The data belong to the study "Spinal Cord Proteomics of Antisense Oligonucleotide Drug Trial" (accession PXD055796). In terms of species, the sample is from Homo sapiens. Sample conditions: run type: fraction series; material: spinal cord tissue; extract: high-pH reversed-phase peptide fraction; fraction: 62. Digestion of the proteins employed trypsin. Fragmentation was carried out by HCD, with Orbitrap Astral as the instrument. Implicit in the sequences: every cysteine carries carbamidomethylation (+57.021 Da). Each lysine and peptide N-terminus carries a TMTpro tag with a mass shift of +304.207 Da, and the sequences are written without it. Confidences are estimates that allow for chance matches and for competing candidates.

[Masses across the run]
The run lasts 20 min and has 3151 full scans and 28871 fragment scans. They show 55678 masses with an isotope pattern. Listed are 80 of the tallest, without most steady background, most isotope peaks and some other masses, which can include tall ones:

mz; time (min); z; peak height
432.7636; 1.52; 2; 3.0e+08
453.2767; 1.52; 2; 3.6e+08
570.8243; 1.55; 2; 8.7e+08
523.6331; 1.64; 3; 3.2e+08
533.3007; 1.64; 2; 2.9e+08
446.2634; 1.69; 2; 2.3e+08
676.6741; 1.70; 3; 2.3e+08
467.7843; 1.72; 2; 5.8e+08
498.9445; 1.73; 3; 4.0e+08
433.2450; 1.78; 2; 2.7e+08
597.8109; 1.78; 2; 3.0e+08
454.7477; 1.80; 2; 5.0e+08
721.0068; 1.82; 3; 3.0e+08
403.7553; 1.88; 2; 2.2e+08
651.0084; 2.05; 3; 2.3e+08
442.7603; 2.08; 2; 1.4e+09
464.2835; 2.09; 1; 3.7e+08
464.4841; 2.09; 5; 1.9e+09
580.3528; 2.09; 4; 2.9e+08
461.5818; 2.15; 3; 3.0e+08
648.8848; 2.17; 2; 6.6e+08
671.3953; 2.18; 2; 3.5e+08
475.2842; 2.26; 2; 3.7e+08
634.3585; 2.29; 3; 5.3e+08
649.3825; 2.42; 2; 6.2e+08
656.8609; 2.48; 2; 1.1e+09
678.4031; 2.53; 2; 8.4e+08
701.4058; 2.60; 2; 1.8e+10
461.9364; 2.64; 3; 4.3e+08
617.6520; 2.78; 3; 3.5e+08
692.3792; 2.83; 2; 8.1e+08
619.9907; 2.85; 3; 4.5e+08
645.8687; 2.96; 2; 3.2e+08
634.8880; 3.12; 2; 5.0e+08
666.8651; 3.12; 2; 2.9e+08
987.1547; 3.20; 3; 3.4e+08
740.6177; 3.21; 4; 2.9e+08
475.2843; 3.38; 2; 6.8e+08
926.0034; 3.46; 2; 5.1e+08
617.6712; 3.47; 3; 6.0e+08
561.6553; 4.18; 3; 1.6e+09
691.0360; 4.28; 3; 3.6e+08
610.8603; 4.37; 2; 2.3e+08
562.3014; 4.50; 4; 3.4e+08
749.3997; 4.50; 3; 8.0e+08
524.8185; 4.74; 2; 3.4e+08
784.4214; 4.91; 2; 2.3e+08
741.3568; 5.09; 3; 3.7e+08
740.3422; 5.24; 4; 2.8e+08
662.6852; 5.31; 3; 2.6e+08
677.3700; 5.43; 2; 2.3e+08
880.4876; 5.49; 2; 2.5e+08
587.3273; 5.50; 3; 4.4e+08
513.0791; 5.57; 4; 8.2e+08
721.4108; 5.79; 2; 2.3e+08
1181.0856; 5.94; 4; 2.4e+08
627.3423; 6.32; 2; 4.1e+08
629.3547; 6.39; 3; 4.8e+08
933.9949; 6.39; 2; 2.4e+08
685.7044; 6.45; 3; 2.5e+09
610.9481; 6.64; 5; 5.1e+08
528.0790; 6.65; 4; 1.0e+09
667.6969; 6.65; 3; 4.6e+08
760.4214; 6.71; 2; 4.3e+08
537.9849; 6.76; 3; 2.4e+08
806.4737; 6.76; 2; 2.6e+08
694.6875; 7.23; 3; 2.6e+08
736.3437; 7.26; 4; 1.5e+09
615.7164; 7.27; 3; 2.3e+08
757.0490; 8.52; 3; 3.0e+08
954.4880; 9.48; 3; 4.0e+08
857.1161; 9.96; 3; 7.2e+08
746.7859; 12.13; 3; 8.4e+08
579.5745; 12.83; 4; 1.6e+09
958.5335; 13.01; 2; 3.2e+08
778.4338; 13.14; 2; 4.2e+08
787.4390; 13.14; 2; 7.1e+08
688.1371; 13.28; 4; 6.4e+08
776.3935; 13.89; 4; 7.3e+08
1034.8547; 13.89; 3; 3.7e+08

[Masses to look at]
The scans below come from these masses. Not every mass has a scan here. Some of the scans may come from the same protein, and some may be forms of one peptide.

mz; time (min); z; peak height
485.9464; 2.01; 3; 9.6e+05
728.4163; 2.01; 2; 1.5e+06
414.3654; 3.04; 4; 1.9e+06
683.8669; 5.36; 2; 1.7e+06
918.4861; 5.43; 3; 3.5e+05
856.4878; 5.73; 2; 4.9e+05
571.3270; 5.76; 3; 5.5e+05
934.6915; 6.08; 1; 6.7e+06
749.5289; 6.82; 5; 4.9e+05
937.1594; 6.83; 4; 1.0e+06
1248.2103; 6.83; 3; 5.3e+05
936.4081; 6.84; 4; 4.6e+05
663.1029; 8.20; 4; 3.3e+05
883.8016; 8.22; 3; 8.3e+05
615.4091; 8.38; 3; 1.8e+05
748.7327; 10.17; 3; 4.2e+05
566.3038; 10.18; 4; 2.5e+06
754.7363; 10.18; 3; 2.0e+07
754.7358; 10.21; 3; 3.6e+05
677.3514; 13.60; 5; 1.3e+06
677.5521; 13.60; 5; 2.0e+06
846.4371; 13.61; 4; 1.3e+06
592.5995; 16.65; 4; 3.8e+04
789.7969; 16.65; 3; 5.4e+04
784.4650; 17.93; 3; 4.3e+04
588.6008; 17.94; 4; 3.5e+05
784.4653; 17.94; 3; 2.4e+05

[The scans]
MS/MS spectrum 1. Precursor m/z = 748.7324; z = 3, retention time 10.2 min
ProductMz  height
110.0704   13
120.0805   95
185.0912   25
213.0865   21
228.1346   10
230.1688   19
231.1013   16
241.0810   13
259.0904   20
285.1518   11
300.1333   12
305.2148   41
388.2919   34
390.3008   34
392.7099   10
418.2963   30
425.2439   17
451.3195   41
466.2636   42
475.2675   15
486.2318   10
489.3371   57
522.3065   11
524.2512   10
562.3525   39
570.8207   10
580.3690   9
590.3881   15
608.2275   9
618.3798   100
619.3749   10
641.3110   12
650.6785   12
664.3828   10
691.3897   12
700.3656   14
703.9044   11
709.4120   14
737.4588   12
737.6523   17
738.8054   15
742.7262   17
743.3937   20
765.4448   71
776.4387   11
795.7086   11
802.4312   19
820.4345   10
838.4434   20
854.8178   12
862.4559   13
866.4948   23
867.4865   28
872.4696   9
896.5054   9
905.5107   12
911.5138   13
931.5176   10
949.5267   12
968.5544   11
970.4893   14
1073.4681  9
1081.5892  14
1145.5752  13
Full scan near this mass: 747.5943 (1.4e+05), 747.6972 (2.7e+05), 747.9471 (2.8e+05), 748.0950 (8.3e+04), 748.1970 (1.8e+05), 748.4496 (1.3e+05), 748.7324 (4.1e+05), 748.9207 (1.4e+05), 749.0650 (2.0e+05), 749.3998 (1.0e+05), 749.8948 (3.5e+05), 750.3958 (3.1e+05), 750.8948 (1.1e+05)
Leading candidate: IAEFTT[Dehydrated]NLTEEEEK
Confidence in the match: 0.60
Alternatives: IAEFTTNLT[Dehydrated]EEEEK (0.15); IAEFTTNLTE[Dehydrated]EEEK (0.05)
Marked peaks, taking the likeliest candidate:
451.3195,y_1 +K
580.3690,y_2 +E
709.4120,y_3 +E
838.4434,y_4 +E
418.2963,b_1 +I
489.3371,b_2 +A
618.3798,b_3 +E
765.4448,b_4 +F
866.4948,b_5 +T
949.5267,b_6 +T[Dehydrated]
562.3525,y_2-H2O
691.3897,y_3-H2O
820.4345,y_4-H2O
931.5176,b_6-H2O
390.3008,a_1
590.3881,a_3
742.7262,p-H2O 3+
185.0912,int. TT[Dehydrated]
228.1346,int. NL
241.0810,int. EE-H2O
259.0904,int. EE
120.0805,imm F
305.2148,tag ion

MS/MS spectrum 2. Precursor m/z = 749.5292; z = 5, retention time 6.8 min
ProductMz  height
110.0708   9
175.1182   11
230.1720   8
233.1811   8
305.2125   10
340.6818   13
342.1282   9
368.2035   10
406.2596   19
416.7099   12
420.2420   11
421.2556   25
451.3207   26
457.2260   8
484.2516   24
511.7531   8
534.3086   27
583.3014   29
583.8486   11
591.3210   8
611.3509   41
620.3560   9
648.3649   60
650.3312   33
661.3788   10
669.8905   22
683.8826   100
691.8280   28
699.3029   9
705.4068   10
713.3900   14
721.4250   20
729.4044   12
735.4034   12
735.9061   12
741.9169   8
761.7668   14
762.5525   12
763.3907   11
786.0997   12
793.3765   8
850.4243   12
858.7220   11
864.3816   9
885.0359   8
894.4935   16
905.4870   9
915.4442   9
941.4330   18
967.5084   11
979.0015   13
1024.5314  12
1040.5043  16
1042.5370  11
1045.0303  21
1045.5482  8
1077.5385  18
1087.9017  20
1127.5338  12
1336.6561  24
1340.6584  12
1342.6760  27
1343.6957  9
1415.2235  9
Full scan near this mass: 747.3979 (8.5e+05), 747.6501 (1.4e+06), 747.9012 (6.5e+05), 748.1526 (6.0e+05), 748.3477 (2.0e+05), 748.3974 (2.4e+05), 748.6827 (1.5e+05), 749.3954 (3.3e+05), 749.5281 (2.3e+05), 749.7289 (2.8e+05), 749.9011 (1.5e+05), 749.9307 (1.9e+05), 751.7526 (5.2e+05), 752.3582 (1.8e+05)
Leading candidate: DYPTCVSCGCNPVGSASDEPCTGPCVCK at M+1
Confidence in the match: 0.90
Alternatives: none found
Marked peaks:
451.3207,y_1 +K
611.3509,y_2 +C
967.5084,y_5 +PCV
484.2516,y_5 2+
1024.5314,y_6 +G
691.8280,y_9 2+ +PCT
420.2420,b_1 +D
583.3014,b_2 +Y
941.4330,b_5 +PTC
1040.5043,b_6 +V
1127.5338,b_7 +S
763.3907,b_4-H2O
342.1282,int. DEP
305.2125,tag ion

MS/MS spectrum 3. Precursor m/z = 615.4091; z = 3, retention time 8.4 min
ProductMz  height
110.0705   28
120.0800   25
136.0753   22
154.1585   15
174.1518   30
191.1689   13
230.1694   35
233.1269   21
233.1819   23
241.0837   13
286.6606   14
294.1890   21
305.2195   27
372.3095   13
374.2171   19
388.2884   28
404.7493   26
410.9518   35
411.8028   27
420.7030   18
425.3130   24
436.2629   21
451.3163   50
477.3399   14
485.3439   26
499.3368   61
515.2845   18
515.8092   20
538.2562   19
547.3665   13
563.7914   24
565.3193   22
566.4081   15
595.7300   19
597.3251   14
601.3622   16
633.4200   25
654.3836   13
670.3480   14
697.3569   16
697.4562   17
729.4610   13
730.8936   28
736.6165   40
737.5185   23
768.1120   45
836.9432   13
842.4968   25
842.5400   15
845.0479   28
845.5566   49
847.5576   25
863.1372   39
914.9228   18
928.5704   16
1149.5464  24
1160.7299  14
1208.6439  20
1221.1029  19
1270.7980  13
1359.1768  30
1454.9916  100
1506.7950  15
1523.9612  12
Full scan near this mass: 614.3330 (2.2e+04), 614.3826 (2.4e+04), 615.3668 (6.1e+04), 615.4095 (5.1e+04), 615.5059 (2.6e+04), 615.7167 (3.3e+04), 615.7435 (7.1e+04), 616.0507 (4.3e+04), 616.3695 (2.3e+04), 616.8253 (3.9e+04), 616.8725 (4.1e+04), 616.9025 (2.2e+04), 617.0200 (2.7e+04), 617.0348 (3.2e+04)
Leading candidate: KIFPSVIK
Confidence in the match: 0.80
Alternatives: none found
Marked peaks:
451.3163,y_1 +K
847.5576,y_5
737.5185,b_1 +K
499.3368,b_3 2+ +IF
697.4562,b_7 2+
120.0800,imm F

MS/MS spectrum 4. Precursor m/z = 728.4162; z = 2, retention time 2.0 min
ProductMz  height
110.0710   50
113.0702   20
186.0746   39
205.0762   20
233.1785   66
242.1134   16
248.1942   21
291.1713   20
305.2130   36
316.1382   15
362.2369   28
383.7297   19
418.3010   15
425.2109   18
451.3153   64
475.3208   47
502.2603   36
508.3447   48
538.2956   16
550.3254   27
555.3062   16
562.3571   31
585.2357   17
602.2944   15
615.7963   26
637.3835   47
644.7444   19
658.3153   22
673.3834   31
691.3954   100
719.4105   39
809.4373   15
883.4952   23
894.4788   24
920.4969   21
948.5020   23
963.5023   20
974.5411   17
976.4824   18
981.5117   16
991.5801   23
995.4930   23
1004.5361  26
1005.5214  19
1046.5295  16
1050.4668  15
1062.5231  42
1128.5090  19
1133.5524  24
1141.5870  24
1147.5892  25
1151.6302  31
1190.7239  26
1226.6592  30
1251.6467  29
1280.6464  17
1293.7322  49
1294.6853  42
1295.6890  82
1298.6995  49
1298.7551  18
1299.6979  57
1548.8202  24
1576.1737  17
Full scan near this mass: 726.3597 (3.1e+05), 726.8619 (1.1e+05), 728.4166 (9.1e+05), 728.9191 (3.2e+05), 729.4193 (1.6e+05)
Leading candidate: GISEQEGK
Confidence in the match: 0.99
Alternatives: none found
Marked peaks:
451.3153,y_1 +K
508.3447,y_2 +G
637.3835,y_3 +E
894.4788,y_5 +EQ
981.5117,y_6 +S
362.2369,b_1 +G
475.3208,b_2 +I
562.3571,b_3 +S
691.3954,b_4 +E
948.5020,b_6 +QE
1005.5214,b_7 +G
963.5023,y_6-H2O
673.3834,b_4-H2O
920.4969,a_6
719.4105,p-H2O 2+
305.2130,tag ion

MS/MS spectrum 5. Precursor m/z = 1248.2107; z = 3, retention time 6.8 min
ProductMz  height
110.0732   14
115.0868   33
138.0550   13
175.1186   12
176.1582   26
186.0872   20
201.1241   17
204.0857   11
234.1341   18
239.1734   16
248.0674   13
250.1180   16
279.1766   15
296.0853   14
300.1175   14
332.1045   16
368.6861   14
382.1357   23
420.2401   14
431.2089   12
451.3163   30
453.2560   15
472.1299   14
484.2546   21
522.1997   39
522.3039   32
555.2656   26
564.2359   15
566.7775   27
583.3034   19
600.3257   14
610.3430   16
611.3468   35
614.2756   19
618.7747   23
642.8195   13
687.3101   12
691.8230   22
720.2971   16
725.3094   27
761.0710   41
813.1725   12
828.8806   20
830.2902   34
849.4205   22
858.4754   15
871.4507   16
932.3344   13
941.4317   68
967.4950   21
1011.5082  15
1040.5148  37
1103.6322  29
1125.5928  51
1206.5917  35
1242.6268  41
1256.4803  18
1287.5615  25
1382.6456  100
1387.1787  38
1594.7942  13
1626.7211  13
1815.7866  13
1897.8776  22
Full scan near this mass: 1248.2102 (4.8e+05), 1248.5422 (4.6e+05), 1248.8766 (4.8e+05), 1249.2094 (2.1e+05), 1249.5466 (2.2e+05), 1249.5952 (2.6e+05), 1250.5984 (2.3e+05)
Leading candidate: DYPTCVSCGCNPVGSASDEPCTGPCVCK
Confidence in the match: 0.90
Alternatives: none found
Marked peaks:
451.3163,y_1 +K
611.3468,y_2 +C
967.4950,y_5 +PCV
484.2546,y_5 2+
1382.6456,y_9
691.8230,y_9 2+
1626.7211,y_11 +DE
420.2401,b_1 +D
583.3034,b_2 +Y
941.4317,b_5 +PTC
1040.5148,b_6 +V
1287.5615,b_8 +SC
332.1045,int. SDE
522.1997,int. YPTC

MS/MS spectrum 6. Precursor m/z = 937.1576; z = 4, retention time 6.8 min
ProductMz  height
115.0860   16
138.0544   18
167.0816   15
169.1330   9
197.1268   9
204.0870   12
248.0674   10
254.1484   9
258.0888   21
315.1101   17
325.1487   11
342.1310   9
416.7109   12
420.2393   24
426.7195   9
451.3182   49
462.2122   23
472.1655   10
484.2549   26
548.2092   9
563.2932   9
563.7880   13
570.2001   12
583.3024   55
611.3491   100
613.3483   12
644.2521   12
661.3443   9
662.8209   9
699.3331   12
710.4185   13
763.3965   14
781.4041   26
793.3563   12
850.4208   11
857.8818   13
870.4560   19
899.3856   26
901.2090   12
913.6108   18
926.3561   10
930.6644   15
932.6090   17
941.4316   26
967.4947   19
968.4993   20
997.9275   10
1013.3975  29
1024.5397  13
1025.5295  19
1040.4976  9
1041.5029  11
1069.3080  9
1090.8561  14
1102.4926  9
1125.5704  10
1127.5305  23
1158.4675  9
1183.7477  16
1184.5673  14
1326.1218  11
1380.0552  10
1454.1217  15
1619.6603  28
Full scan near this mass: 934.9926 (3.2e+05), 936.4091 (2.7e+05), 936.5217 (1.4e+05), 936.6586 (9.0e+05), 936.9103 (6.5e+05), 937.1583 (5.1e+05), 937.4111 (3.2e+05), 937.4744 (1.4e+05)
Leading candidate: DYPTCVSCGCN[Deamidated]PVGSASDEPCTGPCVCK at M+2
Confidence in the match: 0.80
Alternatives: DYPTCVSCGCNPVGSASDEPCTGPCVCK at M+3 (0.10)
Marked peaks, taking the likeliest candidate:
451.3182,y_1 +K
611.3491,y_2 +C
710.4185,y_3 +V
870.4560,y_4 +C
967.4947,y_5 +P
484.2549,y_5 2+
1024.5397,y_6 +G
1125.5704,y_7 +T
563.2932,y_7 2+
420.2393,b_1 +D
583.3024,b_2 +Y
781.4041,b_4 +PT
941.4316,b_5 +C
1040.4976,b_6 +V
1127.5305,b_7 +S
1619.6603,b_11
763.3965,b_4-H2O
169.1330,int. PV-CO
197.1268,int. PV
248.0674,int. SC
254.1484,int. PVG
258.0888,int. PC
315.1101,int. GPC
342.1310,int. DEP
968.4993,y_5 iso1
1041.5029,b_6 iso1

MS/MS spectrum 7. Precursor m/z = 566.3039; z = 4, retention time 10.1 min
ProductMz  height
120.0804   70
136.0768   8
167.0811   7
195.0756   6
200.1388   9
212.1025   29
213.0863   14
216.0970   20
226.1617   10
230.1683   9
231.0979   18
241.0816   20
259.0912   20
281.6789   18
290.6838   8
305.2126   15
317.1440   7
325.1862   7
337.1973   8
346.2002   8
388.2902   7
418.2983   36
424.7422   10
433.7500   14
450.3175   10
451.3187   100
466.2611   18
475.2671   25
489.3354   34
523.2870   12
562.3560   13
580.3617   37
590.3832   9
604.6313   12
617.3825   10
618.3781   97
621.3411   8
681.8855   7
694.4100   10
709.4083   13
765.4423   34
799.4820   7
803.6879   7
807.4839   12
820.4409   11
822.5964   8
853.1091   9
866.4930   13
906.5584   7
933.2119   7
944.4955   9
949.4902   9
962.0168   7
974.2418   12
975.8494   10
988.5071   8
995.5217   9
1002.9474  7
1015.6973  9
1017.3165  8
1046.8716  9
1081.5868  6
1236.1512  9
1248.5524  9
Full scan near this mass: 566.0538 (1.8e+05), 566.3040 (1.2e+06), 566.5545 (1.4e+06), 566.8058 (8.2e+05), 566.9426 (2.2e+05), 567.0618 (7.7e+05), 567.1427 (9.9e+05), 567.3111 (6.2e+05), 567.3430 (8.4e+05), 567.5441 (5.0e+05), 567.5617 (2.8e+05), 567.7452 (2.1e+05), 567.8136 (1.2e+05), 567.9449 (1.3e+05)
Leading candidate: IAEFTTNLTEEEEK
Confidence in the match: 0.99
Alternatives: none found
Marked peaks:
451.3187,y_1 +K
226.1617,y_1 2+
580.3617,y_2 +E
290.6838,y_2 2+
709.4083,y_3 +E
418.2983,b_1 +I
489.3354,b_2 +A
618.3781,b_3 +E
765.4423,b_4 +F
866.4930,b_5 +T
1081.5868,b_7 +TN
562.3560,y_2-H2O
281.6789,y_2-H2O 2+
346.2002,y_3-H2O 2+
820.4409,y_4-H2O
590.3832,a_3
213.0863,int. TE-H2O
216.0970,int. TN
231.0979,int. TE
241.0816,int. EE-H2O
259.0912,int. EE
317.1440,int. TTN
120.0804,imm F
305.2126,tag ion

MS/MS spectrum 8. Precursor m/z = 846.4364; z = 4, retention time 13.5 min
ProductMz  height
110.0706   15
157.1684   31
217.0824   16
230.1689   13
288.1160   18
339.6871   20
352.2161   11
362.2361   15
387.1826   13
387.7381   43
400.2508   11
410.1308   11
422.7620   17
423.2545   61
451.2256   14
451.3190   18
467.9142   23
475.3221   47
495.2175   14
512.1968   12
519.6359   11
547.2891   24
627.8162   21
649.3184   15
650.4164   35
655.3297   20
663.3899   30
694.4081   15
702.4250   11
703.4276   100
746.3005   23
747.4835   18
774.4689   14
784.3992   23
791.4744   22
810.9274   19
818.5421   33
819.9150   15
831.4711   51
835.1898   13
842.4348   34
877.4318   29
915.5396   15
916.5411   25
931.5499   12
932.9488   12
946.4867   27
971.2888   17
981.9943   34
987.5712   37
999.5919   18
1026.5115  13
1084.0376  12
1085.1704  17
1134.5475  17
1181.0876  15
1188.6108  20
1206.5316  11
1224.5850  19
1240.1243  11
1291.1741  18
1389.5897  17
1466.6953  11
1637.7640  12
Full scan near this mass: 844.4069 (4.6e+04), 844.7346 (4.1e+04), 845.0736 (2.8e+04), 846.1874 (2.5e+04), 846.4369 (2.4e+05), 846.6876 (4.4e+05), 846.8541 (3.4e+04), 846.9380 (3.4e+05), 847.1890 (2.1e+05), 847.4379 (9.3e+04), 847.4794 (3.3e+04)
Leading candidate: GLIDAAAAQTDAVQDALEHLEDHQDK
Confidence in the match: 0.99
Alternatives: none found
Marked peaks:
451.3190,y_1 +K
694.4081,y_3 +QD
831.4711,y_4 +H
946.4867,y_5 +D
1188.6108,y_7 +LE
784.3992,y_10 2+ +LEH
819.9150,y_11 2+ +A
877.4318,y_12 2+ +D
1026.5115,y_15 2+ +AVQ
1084.0376,y_16 2+ +D
1134.5475,y_17 2+ +T
362.2361,b_1 +G
475.3221,b_2 +L
703.4276,b_4 +ID
774.4689,b_5 +A
916.5411,b_7 +AA
987.5712,b_8 +A
1466.6953,b_25 2+
810.9274,y_11-H2O 2+
932.9488,y_13-NH3 2+
981.9943,y_14-H2O 2+
217.0824,int. TD
288.1160,int. TDA
387.1826,int. TDAV
451.2256,int. ALEH
495.2175,int. HLED
110.0706,imm H

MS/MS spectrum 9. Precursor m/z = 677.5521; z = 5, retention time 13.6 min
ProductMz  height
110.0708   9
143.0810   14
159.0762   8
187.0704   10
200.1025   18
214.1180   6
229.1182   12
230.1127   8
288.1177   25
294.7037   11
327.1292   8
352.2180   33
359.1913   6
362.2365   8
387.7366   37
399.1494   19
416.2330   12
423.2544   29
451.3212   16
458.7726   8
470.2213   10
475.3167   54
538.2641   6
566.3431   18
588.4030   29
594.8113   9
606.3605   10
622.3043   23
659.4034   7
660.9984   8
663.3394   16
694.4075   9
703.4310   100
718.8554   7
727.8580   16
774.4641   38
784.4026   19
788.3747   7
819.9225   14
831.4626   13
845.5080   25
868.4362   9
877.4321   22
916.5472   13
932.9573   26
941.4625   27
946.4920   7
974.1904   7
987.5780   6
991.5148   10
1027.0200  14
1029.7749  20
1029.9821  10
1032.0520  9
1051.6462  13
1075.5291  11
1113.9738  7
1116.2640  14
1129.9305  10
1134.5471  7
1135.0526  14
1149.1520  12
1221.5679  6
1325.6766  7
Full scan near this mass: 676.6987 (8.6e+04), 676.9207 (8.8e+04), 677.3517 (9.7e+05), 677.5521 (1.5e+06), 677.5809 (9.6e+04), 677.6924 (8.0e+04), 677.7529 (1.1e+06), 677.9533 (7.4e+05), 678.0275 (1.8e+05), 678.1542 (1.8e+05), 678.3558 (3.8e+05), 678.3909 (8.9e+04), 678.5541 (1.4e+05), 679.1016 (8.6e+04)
Leading candidate: GLIDAAAAQTDAVQDALEHLEDHQDK at M+1
Confidence in the match: 0.99
Alternatives: none found
Marked peaks:
451.3212,y_1 +K
566.3431,y_2 +D
694.4075,y_3 +Q
831.4626,y_4 +H
416.2330,y_4 2+
946.4920,y_5 +D
1075.5291,y_6 +E
538.2641,y_6 2+
594.8113,y_7 2+ +L
1325.6766,y_8 +H
663.3394,y_8 2+
727.8580,y_9 2+ +E
784.4026,y_10 2+ +L
819.9225,y_11 2+ +A
877.4321,y_12 2+ +D
941.4625,y_13 2+ +Q
660.9984,y_14 3+ +V
1134.5471,y_17 2+ +TDA
362.2365,b_1 +G
475.3167,b_2 +L
588.4030,b_3 +I
703.4310,b_4 +D
774.4641,b_5 +A
845.5080,b_6 +A
916.5472,b_7 +A
987.5780,b_8 +A
718.8554,y_9-H2O 2+
868.4362,y_12-H2O 2+
932.9573,y_13-NH3 2+
143.0810,int. AA
159.0762,int. DA-CO
187.0704,int. DA
200.1025,int. AQ
214.1180,int. AAA
229.1182,int. ID
230.1127,int. QT
288.1177,int. TDA
110.0708,imm H
1135.0526,y_17 2+ iso1

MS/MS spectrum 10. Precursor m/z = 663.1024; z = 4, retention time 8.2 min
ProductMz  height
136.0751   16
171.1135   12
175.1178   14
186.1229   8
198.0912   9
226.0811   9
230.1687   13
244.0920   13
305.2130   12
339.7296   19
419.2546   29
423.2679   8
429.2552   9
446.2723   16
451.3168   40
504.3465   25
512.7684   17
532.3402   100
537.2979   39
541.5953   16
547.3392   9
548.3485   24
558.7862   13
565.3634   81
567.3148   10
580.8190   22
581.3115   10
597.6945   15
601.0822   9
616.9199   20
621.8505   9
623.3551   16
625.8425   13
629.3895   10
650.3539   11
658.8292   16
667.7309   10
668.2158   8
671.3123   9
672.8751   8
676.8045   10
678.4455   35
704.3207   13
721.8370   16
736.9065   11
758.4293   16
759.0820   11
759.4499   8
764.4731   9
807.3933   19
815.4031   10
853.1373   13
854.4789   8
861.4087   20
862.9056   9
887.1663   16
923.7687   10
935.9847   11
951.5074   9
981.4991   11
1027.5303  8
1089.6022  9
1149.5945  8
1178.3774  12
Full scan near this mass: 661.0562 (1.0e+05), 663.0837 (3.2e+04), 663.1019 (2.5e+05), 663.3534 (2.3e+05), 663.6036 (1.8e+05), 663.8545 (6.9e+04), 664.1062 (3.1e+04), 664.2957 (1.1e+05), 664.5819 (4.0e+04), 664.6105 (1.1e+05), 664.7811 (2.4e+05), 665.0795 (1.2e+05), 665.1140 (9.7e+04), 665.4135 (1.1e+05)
Leading candidate: NLPENENNETGLENVINK
Confidence in the match: 0.90
Alternatives: none found
Marked peaks:
451.3168,y_1 +K
565.3634,y_2 +N
678.4455,y_3 +I
339.7296,y_3 2+
419.2546,b_1 +N
532.3402,b_2 +L
629.3895,b_3 +P
758.4293,b_4 +E
854.4789,b_5-H2O
504.3465,a_2
305.2130,tag ion

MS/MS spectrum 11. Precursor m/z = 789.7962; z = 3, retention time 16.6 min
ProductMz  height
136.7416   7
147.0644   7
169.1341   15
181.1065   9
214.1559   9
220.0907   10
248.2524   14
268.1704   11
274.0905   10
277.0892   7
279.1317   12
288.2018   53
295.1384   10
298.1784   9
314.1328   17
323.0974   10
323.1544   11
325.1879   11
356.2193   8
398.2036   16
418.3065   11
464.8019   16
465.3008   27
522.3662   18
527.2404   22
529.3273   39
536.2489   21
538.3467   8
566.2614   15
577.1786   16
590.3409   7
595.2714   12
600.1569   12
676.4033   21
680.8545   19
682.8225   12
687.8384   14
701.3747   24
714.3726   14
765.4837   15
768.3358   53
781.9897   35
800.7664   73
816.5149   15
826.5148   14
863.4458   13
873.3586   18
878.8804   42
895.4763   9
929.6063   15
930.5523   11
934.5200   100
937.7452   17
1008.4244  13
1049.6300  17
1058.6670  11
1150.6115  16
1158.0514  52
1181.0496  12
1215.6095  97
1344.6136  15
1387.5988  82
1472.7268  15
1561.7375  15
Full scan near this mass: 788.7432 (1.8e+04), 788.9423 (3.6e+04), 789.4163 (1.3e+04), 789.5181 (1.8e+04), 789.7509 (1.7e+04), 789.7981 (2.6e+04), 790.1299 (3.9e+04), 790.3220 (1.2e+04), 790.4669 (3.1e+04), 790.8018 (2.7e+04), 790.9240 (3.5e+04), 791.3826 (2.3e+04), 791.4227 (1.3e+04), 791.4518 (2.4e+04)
Leading candidate: GIDIIIEM[Oxidation]LANVNLSK
Confidence in the match: 0.90
Alternatives: none found
Marked peaks:
538.3467,y_2 +SK
765.4837,y_4 +NL
1049.6300,y_7 +ANV
590.3409,b_3 +GID
816.5149,b_5 +II
929.6063,b_6 +I

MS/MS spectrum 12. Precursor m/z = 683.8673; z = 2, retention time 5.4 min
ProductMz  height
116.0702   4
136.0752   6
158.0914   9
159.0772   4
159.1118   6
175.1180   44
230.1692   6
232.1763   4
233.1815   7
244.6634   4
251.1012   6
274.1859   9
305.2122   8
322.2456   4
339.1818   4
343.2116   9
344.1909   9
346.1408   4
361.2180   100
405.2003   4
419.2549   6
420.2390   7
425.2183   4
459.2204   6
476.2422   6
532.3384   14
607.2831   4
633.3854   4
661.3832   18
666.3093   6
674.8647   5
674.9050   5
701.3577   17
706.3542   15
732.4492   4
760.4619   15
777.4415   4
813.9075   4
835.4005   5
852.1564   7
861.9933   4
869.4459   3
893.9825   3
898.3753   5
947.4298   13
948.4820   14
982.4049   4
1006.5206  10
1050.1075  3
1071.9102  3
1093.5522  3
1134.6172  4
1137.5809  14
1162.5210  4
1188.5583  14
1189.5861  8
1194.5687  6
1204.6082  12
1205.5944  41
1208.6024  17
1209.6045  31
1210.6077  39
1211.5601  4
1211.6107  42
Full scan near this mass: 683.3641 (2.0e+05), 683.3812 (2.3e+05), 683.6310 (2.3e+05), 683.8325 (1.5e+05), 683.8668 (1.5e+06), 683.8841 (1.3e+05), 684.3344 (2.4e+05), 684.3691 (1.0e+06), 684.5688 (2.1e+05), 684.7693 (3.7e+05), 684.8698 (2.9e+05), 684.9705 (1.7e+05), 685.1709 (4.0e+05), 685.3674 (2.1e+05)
Leading candidate: NLEVMDSVR
Confidence in the match: 0.99
Alternatives: none found
Marked peaks:
175.1180,y_1 +R
274.1859,y_2 +V
361.2180,y_3 +S
476.2422,y_4 +D
607.2831,y_5 +M
706.3542,y_6 +V
835.4005,y_7 +E
948.4820,y_8 +L
419.2549,b_1 +N
532.3384,b_2 +L
661.3832,b_3 +E
760.4619,b_4 +V
1006.5206,b_6 +MD
1093.5522,b_7 +S
158.0914,y_1-NH3
343.2116,y_3-H2O
344.1909,y_3-NH3
459.2204,y_4-NH3
633.3854,a_3
674.8647,p-H2O 2+
346.1408,int. VMD
305.2122,tag ion

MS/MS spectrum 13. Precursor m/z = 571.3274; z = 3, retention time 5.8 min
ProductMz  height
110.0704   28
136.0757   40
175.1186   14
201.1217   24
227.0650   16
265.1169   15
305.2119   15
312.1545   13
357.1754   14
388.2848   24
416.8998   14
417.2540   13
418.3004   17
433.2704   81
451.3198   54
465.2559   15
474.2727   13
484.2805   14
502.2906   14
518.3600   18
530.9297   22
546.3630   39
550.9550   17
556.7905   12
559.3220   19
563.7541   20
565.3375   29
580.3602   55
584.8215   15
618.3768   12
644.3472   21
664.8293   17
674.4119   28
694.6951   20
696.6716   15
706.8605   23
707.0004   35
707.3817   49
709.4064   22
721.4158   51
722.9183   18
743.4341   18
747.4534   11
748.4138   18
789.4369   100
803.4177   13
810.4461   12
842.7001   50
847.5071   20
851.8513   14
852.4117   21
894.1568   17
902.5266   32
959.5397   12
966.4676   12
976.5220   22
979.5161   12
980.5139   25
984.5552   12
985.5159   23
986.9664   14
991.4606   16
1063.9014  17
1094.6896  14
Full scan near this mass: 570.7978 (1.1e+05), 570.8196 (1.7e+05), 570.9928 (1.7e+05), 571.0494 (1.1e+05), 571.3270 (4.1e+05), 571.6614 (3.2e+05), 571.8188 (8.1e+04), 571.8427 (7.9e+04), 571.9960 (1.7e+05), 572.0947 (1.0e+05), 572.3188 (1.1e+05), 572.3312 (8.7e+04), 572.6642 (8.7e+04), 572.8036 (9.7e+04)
Leading candidate: QLQDLTEEK
Confidence in the match: 0.99
Alternatives: none found
Marked peaks:
451.3198,y_1 +K
580.3602,y_2 +E
709.4064,y_3 +E
810.4461,y_4 +T
433.2704,b_1 +Q
546.3630,b_2 +L
674.4119,b_3 +Q
789.4369,b_4 +D
902.5266,b_5 +L
518.3600,a_2
357.1754,int. LQD
305.2119,tag ion

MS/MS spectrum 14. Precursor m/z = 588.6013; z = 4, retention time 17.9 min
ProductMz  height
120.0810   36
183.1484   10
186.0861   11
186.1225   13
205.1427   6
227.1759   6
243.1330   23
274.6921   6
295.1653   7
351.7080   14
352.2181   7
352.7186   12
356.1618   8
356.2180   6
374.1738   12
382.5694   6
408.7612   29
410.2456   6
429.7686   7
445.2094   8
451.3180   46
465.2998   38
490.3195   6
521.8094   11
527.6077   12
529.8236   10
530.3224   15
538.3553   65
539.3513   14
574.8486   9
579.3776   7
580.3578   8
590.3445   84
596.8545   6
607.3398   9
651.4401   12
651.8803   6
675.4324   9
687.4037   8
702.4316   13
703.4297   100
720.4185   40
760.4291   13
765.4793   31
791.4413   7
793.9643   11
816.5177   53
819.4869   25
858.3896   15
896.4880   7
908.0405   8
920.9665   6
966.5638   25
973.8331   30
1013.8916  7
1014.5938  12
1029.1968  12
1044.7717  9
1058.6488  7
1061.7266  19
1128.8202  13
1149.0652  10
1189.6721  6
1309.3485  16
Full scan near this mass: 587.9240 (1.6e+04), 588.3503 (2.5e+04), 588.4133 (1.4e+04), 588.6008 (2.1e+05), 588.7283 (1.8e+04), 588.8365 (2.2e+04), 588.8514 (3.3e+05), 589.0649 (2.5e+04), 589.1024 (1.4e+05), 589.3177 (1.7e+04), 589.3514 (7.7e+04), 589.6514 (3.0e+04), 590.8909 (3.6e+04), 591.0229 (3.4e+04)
Against scan 11, this peptide measures about 15.99 Da lighter. Recurring here: scan 11's b_3, b_5, y_2 and y_4.
Leading candidate: GIDIIIEMLANVNLSK
Confidence in the match: 0.99
Alternatives: none found
Marked peaks:
451.3180,y_1 +K
538.3553,y_2 +S
651.4401,y_3 +L
765.4793,y_4 +N
590.3445,b_3 +GID
703.4297,b_4 +I
816.5177,b_5 +I
1058.6488,b_7 +IE
1189.6721,b_8 +M
675.4324,a_4
356.1618,int. IEM-H2O
356.2180,int. IIE
374.1738,int. IEM
445.2094,int. EMLA

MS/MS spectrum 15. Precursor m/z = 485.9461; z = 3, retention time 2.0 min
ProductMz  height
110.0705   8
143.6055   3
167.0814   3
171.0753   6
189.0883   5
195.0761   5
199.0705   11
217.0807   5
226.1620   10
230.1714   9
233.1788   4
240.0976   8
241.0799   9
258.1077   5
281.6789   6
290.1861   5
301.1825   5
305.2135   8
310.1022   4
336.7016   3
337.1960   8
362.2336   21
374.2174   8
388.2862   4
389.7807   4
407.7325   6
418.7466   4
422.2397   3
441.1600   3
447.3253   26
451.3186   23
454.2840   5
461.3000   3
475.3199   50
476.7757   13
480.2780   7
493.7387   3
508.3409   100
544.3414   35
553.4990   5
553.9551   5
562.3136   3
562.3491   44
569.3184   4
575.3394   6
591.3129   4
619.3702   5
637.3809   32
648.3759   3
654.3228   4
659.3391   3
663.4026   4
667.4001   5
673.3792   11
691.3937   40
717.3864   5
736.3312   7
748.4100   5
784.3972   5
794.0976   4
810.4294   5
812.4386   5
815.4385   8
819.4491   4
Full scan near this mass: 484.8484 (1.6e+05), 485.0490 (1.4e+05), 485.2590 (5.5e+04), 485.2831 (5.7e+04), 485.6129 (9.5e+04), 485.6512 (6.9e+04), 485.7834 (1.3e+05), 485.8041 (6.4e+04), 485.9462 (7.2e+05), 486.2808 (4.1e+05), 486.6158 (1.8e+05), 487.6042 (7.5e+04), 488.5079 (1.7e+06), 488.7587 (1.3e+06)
Same neutral mass as scan 4, at another charge and at about the same time. Shared peaks include scan 4's b_1, b_2, b_3, b_4, y_1, y_2 and y_3.
Leading candidate: GISEQEGK
Confidence in the match: 0.99
Alternatives: none found
Marked peaks:
451.3186,y_1 +K
226.1620,y_1 2+
508.3409,y_2 +G
637.3809,y_3 +E
362.2336,b_1 +G
475.3199,b_2 +I
562.3491,b_3 +S
691.3937,b_4 +E
819.4491,b_5 +Q
619.3702,y_3-H2O
748.4100,y_4-NH3
374.2174,y_4-H2O 2+
544.3414,b_3-H2O
673.3792,b_4-H2O
447.3253,a_2
199.0705,int. SE-H2O
217.0807,int. SE
240.0976,int. EQ-H2O
258.1077,int. EQ
305.2135,tag ion

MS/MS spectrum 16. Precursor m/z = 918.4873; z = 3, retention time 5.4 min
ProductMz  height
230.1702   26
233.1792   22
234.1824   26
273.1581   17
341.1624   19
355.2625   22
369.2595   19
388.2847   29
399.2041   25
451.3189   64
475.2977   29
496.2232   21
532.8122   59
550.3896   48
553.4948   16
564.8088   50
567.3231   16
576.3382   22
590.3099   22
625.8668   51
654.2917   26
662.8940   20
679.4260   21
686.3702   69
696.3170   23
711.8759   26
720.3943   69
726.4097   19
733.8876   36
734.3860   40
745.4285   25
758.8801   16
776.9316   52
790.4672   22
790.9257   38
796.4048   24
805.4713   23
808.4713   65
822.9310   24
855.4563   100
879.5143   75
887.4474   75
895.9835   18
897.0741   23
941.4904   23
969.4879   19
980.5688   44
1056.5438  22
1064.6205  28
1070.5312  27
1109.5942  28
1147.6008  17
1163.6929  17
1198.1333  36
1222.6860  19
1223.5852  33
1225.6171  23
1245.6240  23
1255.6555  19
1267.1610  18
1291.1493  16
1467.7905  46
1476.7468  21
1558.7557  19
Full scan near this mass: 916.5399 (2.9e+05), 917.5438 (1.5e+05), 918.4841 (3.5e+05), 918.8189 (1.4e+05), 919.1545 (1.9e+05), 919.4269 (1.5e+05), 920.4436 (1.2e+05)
Leading candidate: KM[Oxidation]EDSVGCLETAEEVK
Confidence in the match: 0.99
Alternatives: none found
Marked peaks:
451.3189,y_1 +K
550.3896,y_2 +V
679.4260,y_3 +E
808.4713,y_4 +E
879.5143,y_5 +A
980.5688,y_6 +T
1109.5942,y_7 +E
1222.6860,y_8 +L
369.2595,b_1 2+ +K
564.8088,b_4 2+ +M[Oxidation]ED
686.3702,b_7 2+ +SVG
822.9310,b_9 2+ +CL
887.4474,b_10 2+ +E
790.4672,y_4-H2O
1064.6205,b_4-CH4SO

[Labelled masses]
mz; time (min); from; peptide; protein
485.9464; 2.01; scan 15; GISEQEGK; ADCY8
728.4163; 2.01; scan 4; GISEQEGK; ADCY8
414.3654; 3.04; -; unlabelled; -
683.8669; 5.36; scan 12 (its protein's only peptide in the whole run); NLEVMDSVR; WNT4 (rests on one peptide)
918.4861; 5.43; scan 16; KM[Oxidation]EDSVGCLETAEEVK; MYH9
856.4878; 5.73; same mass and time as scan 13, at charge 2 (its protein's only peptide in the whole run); QLQDLTEEK; ERC2 (rests on one peptide)
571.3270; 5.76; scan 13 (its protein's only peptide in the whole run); QLQDLTEEK; ERC2 (rests on one peptide)
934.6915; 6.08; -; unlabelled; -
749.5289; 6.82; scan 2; DYPTCVSCGCNPVGSASDEPCTGPCVCK at M+1; LAMA1
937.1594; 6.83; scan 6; DYPTCVSCGCN[Deamidated]PVGSASDEPCTGPCVCK at M+2 (uncertain); LAMA1
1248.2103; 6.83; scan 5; DYPTCVSCGCNPVGSASDEPCTGPCVCK; LAMA1
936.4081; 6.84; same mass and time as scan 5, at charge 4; DYPTCVSCGCNPVGSASDEPCTGPCVCK; LAMA1
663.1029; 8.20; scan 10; NLPENENNETGLENVINK; UBR1
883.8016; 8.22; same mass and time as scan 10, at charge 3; NLPENENNETGLENVINK; UBR1
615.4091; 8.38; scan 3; KIFPSVIK (uncertain); UBR1, if the peptide is right
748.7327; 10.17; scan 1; IAEFTT[Dehydrated]NLTEEEEK (site uncertain); MYH9
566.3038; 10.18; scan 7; IAEFTTNLTEEEEK; MYH9
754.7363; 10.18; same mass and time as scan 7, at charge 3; IAEFTTNLTEEEEK; MYH9
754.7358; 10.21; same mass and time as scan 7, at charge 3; IAEFTTNLTEEEEK; MYH9
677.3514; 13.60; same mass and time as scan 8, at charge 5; GLIDAAAAQTDAVQDALEHLEDHQDK; LAMA1
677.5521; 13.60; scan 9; GLIDAAAAQTDAVQDALEHLEDHQDK at M+1; LAMA1
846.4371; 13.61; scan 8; GLIDAAAAQTDAVQDALEHLEDHQDK; LAMA1
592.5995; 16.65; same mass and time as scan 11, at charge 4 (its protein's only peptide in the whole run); GIDIIIEM[Oxidation]LANVNLSK; CRYZ (rests on one peptide)
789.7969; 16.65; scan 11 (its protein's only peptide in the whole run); GIDIIIEM[Oxidation]LANVNLSK; CRYZ (rests on one peptide)
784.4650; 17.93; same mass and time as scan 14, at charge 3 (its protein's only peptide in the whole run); GIDIIIEMLANVNLSK; CRYZ (rests on one peptide)
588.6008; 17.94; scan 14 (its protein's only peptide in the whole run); GIDIIIEMLANVNLSK; CRYZ (rests on one peptide)
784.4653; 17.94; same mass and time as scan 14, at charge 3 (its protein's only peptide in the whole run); GIDIIIEMLANVNLSK; CRYZ (rests on one peptide)

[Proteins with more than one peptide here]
- Scans 1, 7 and 16: 2 peptides of Myosin-9 (MYH9, P35579). These scans cover residues 1001-1014 and 1372-1387 of its 1960 residues.
- Scans 2, 5, 6, 8 and 9: 2 peptides of Laminin subunit alpha-1 (LAMA1, P25391). These scans cover residues 447-474 and 1815-1840 of its 3075 residues.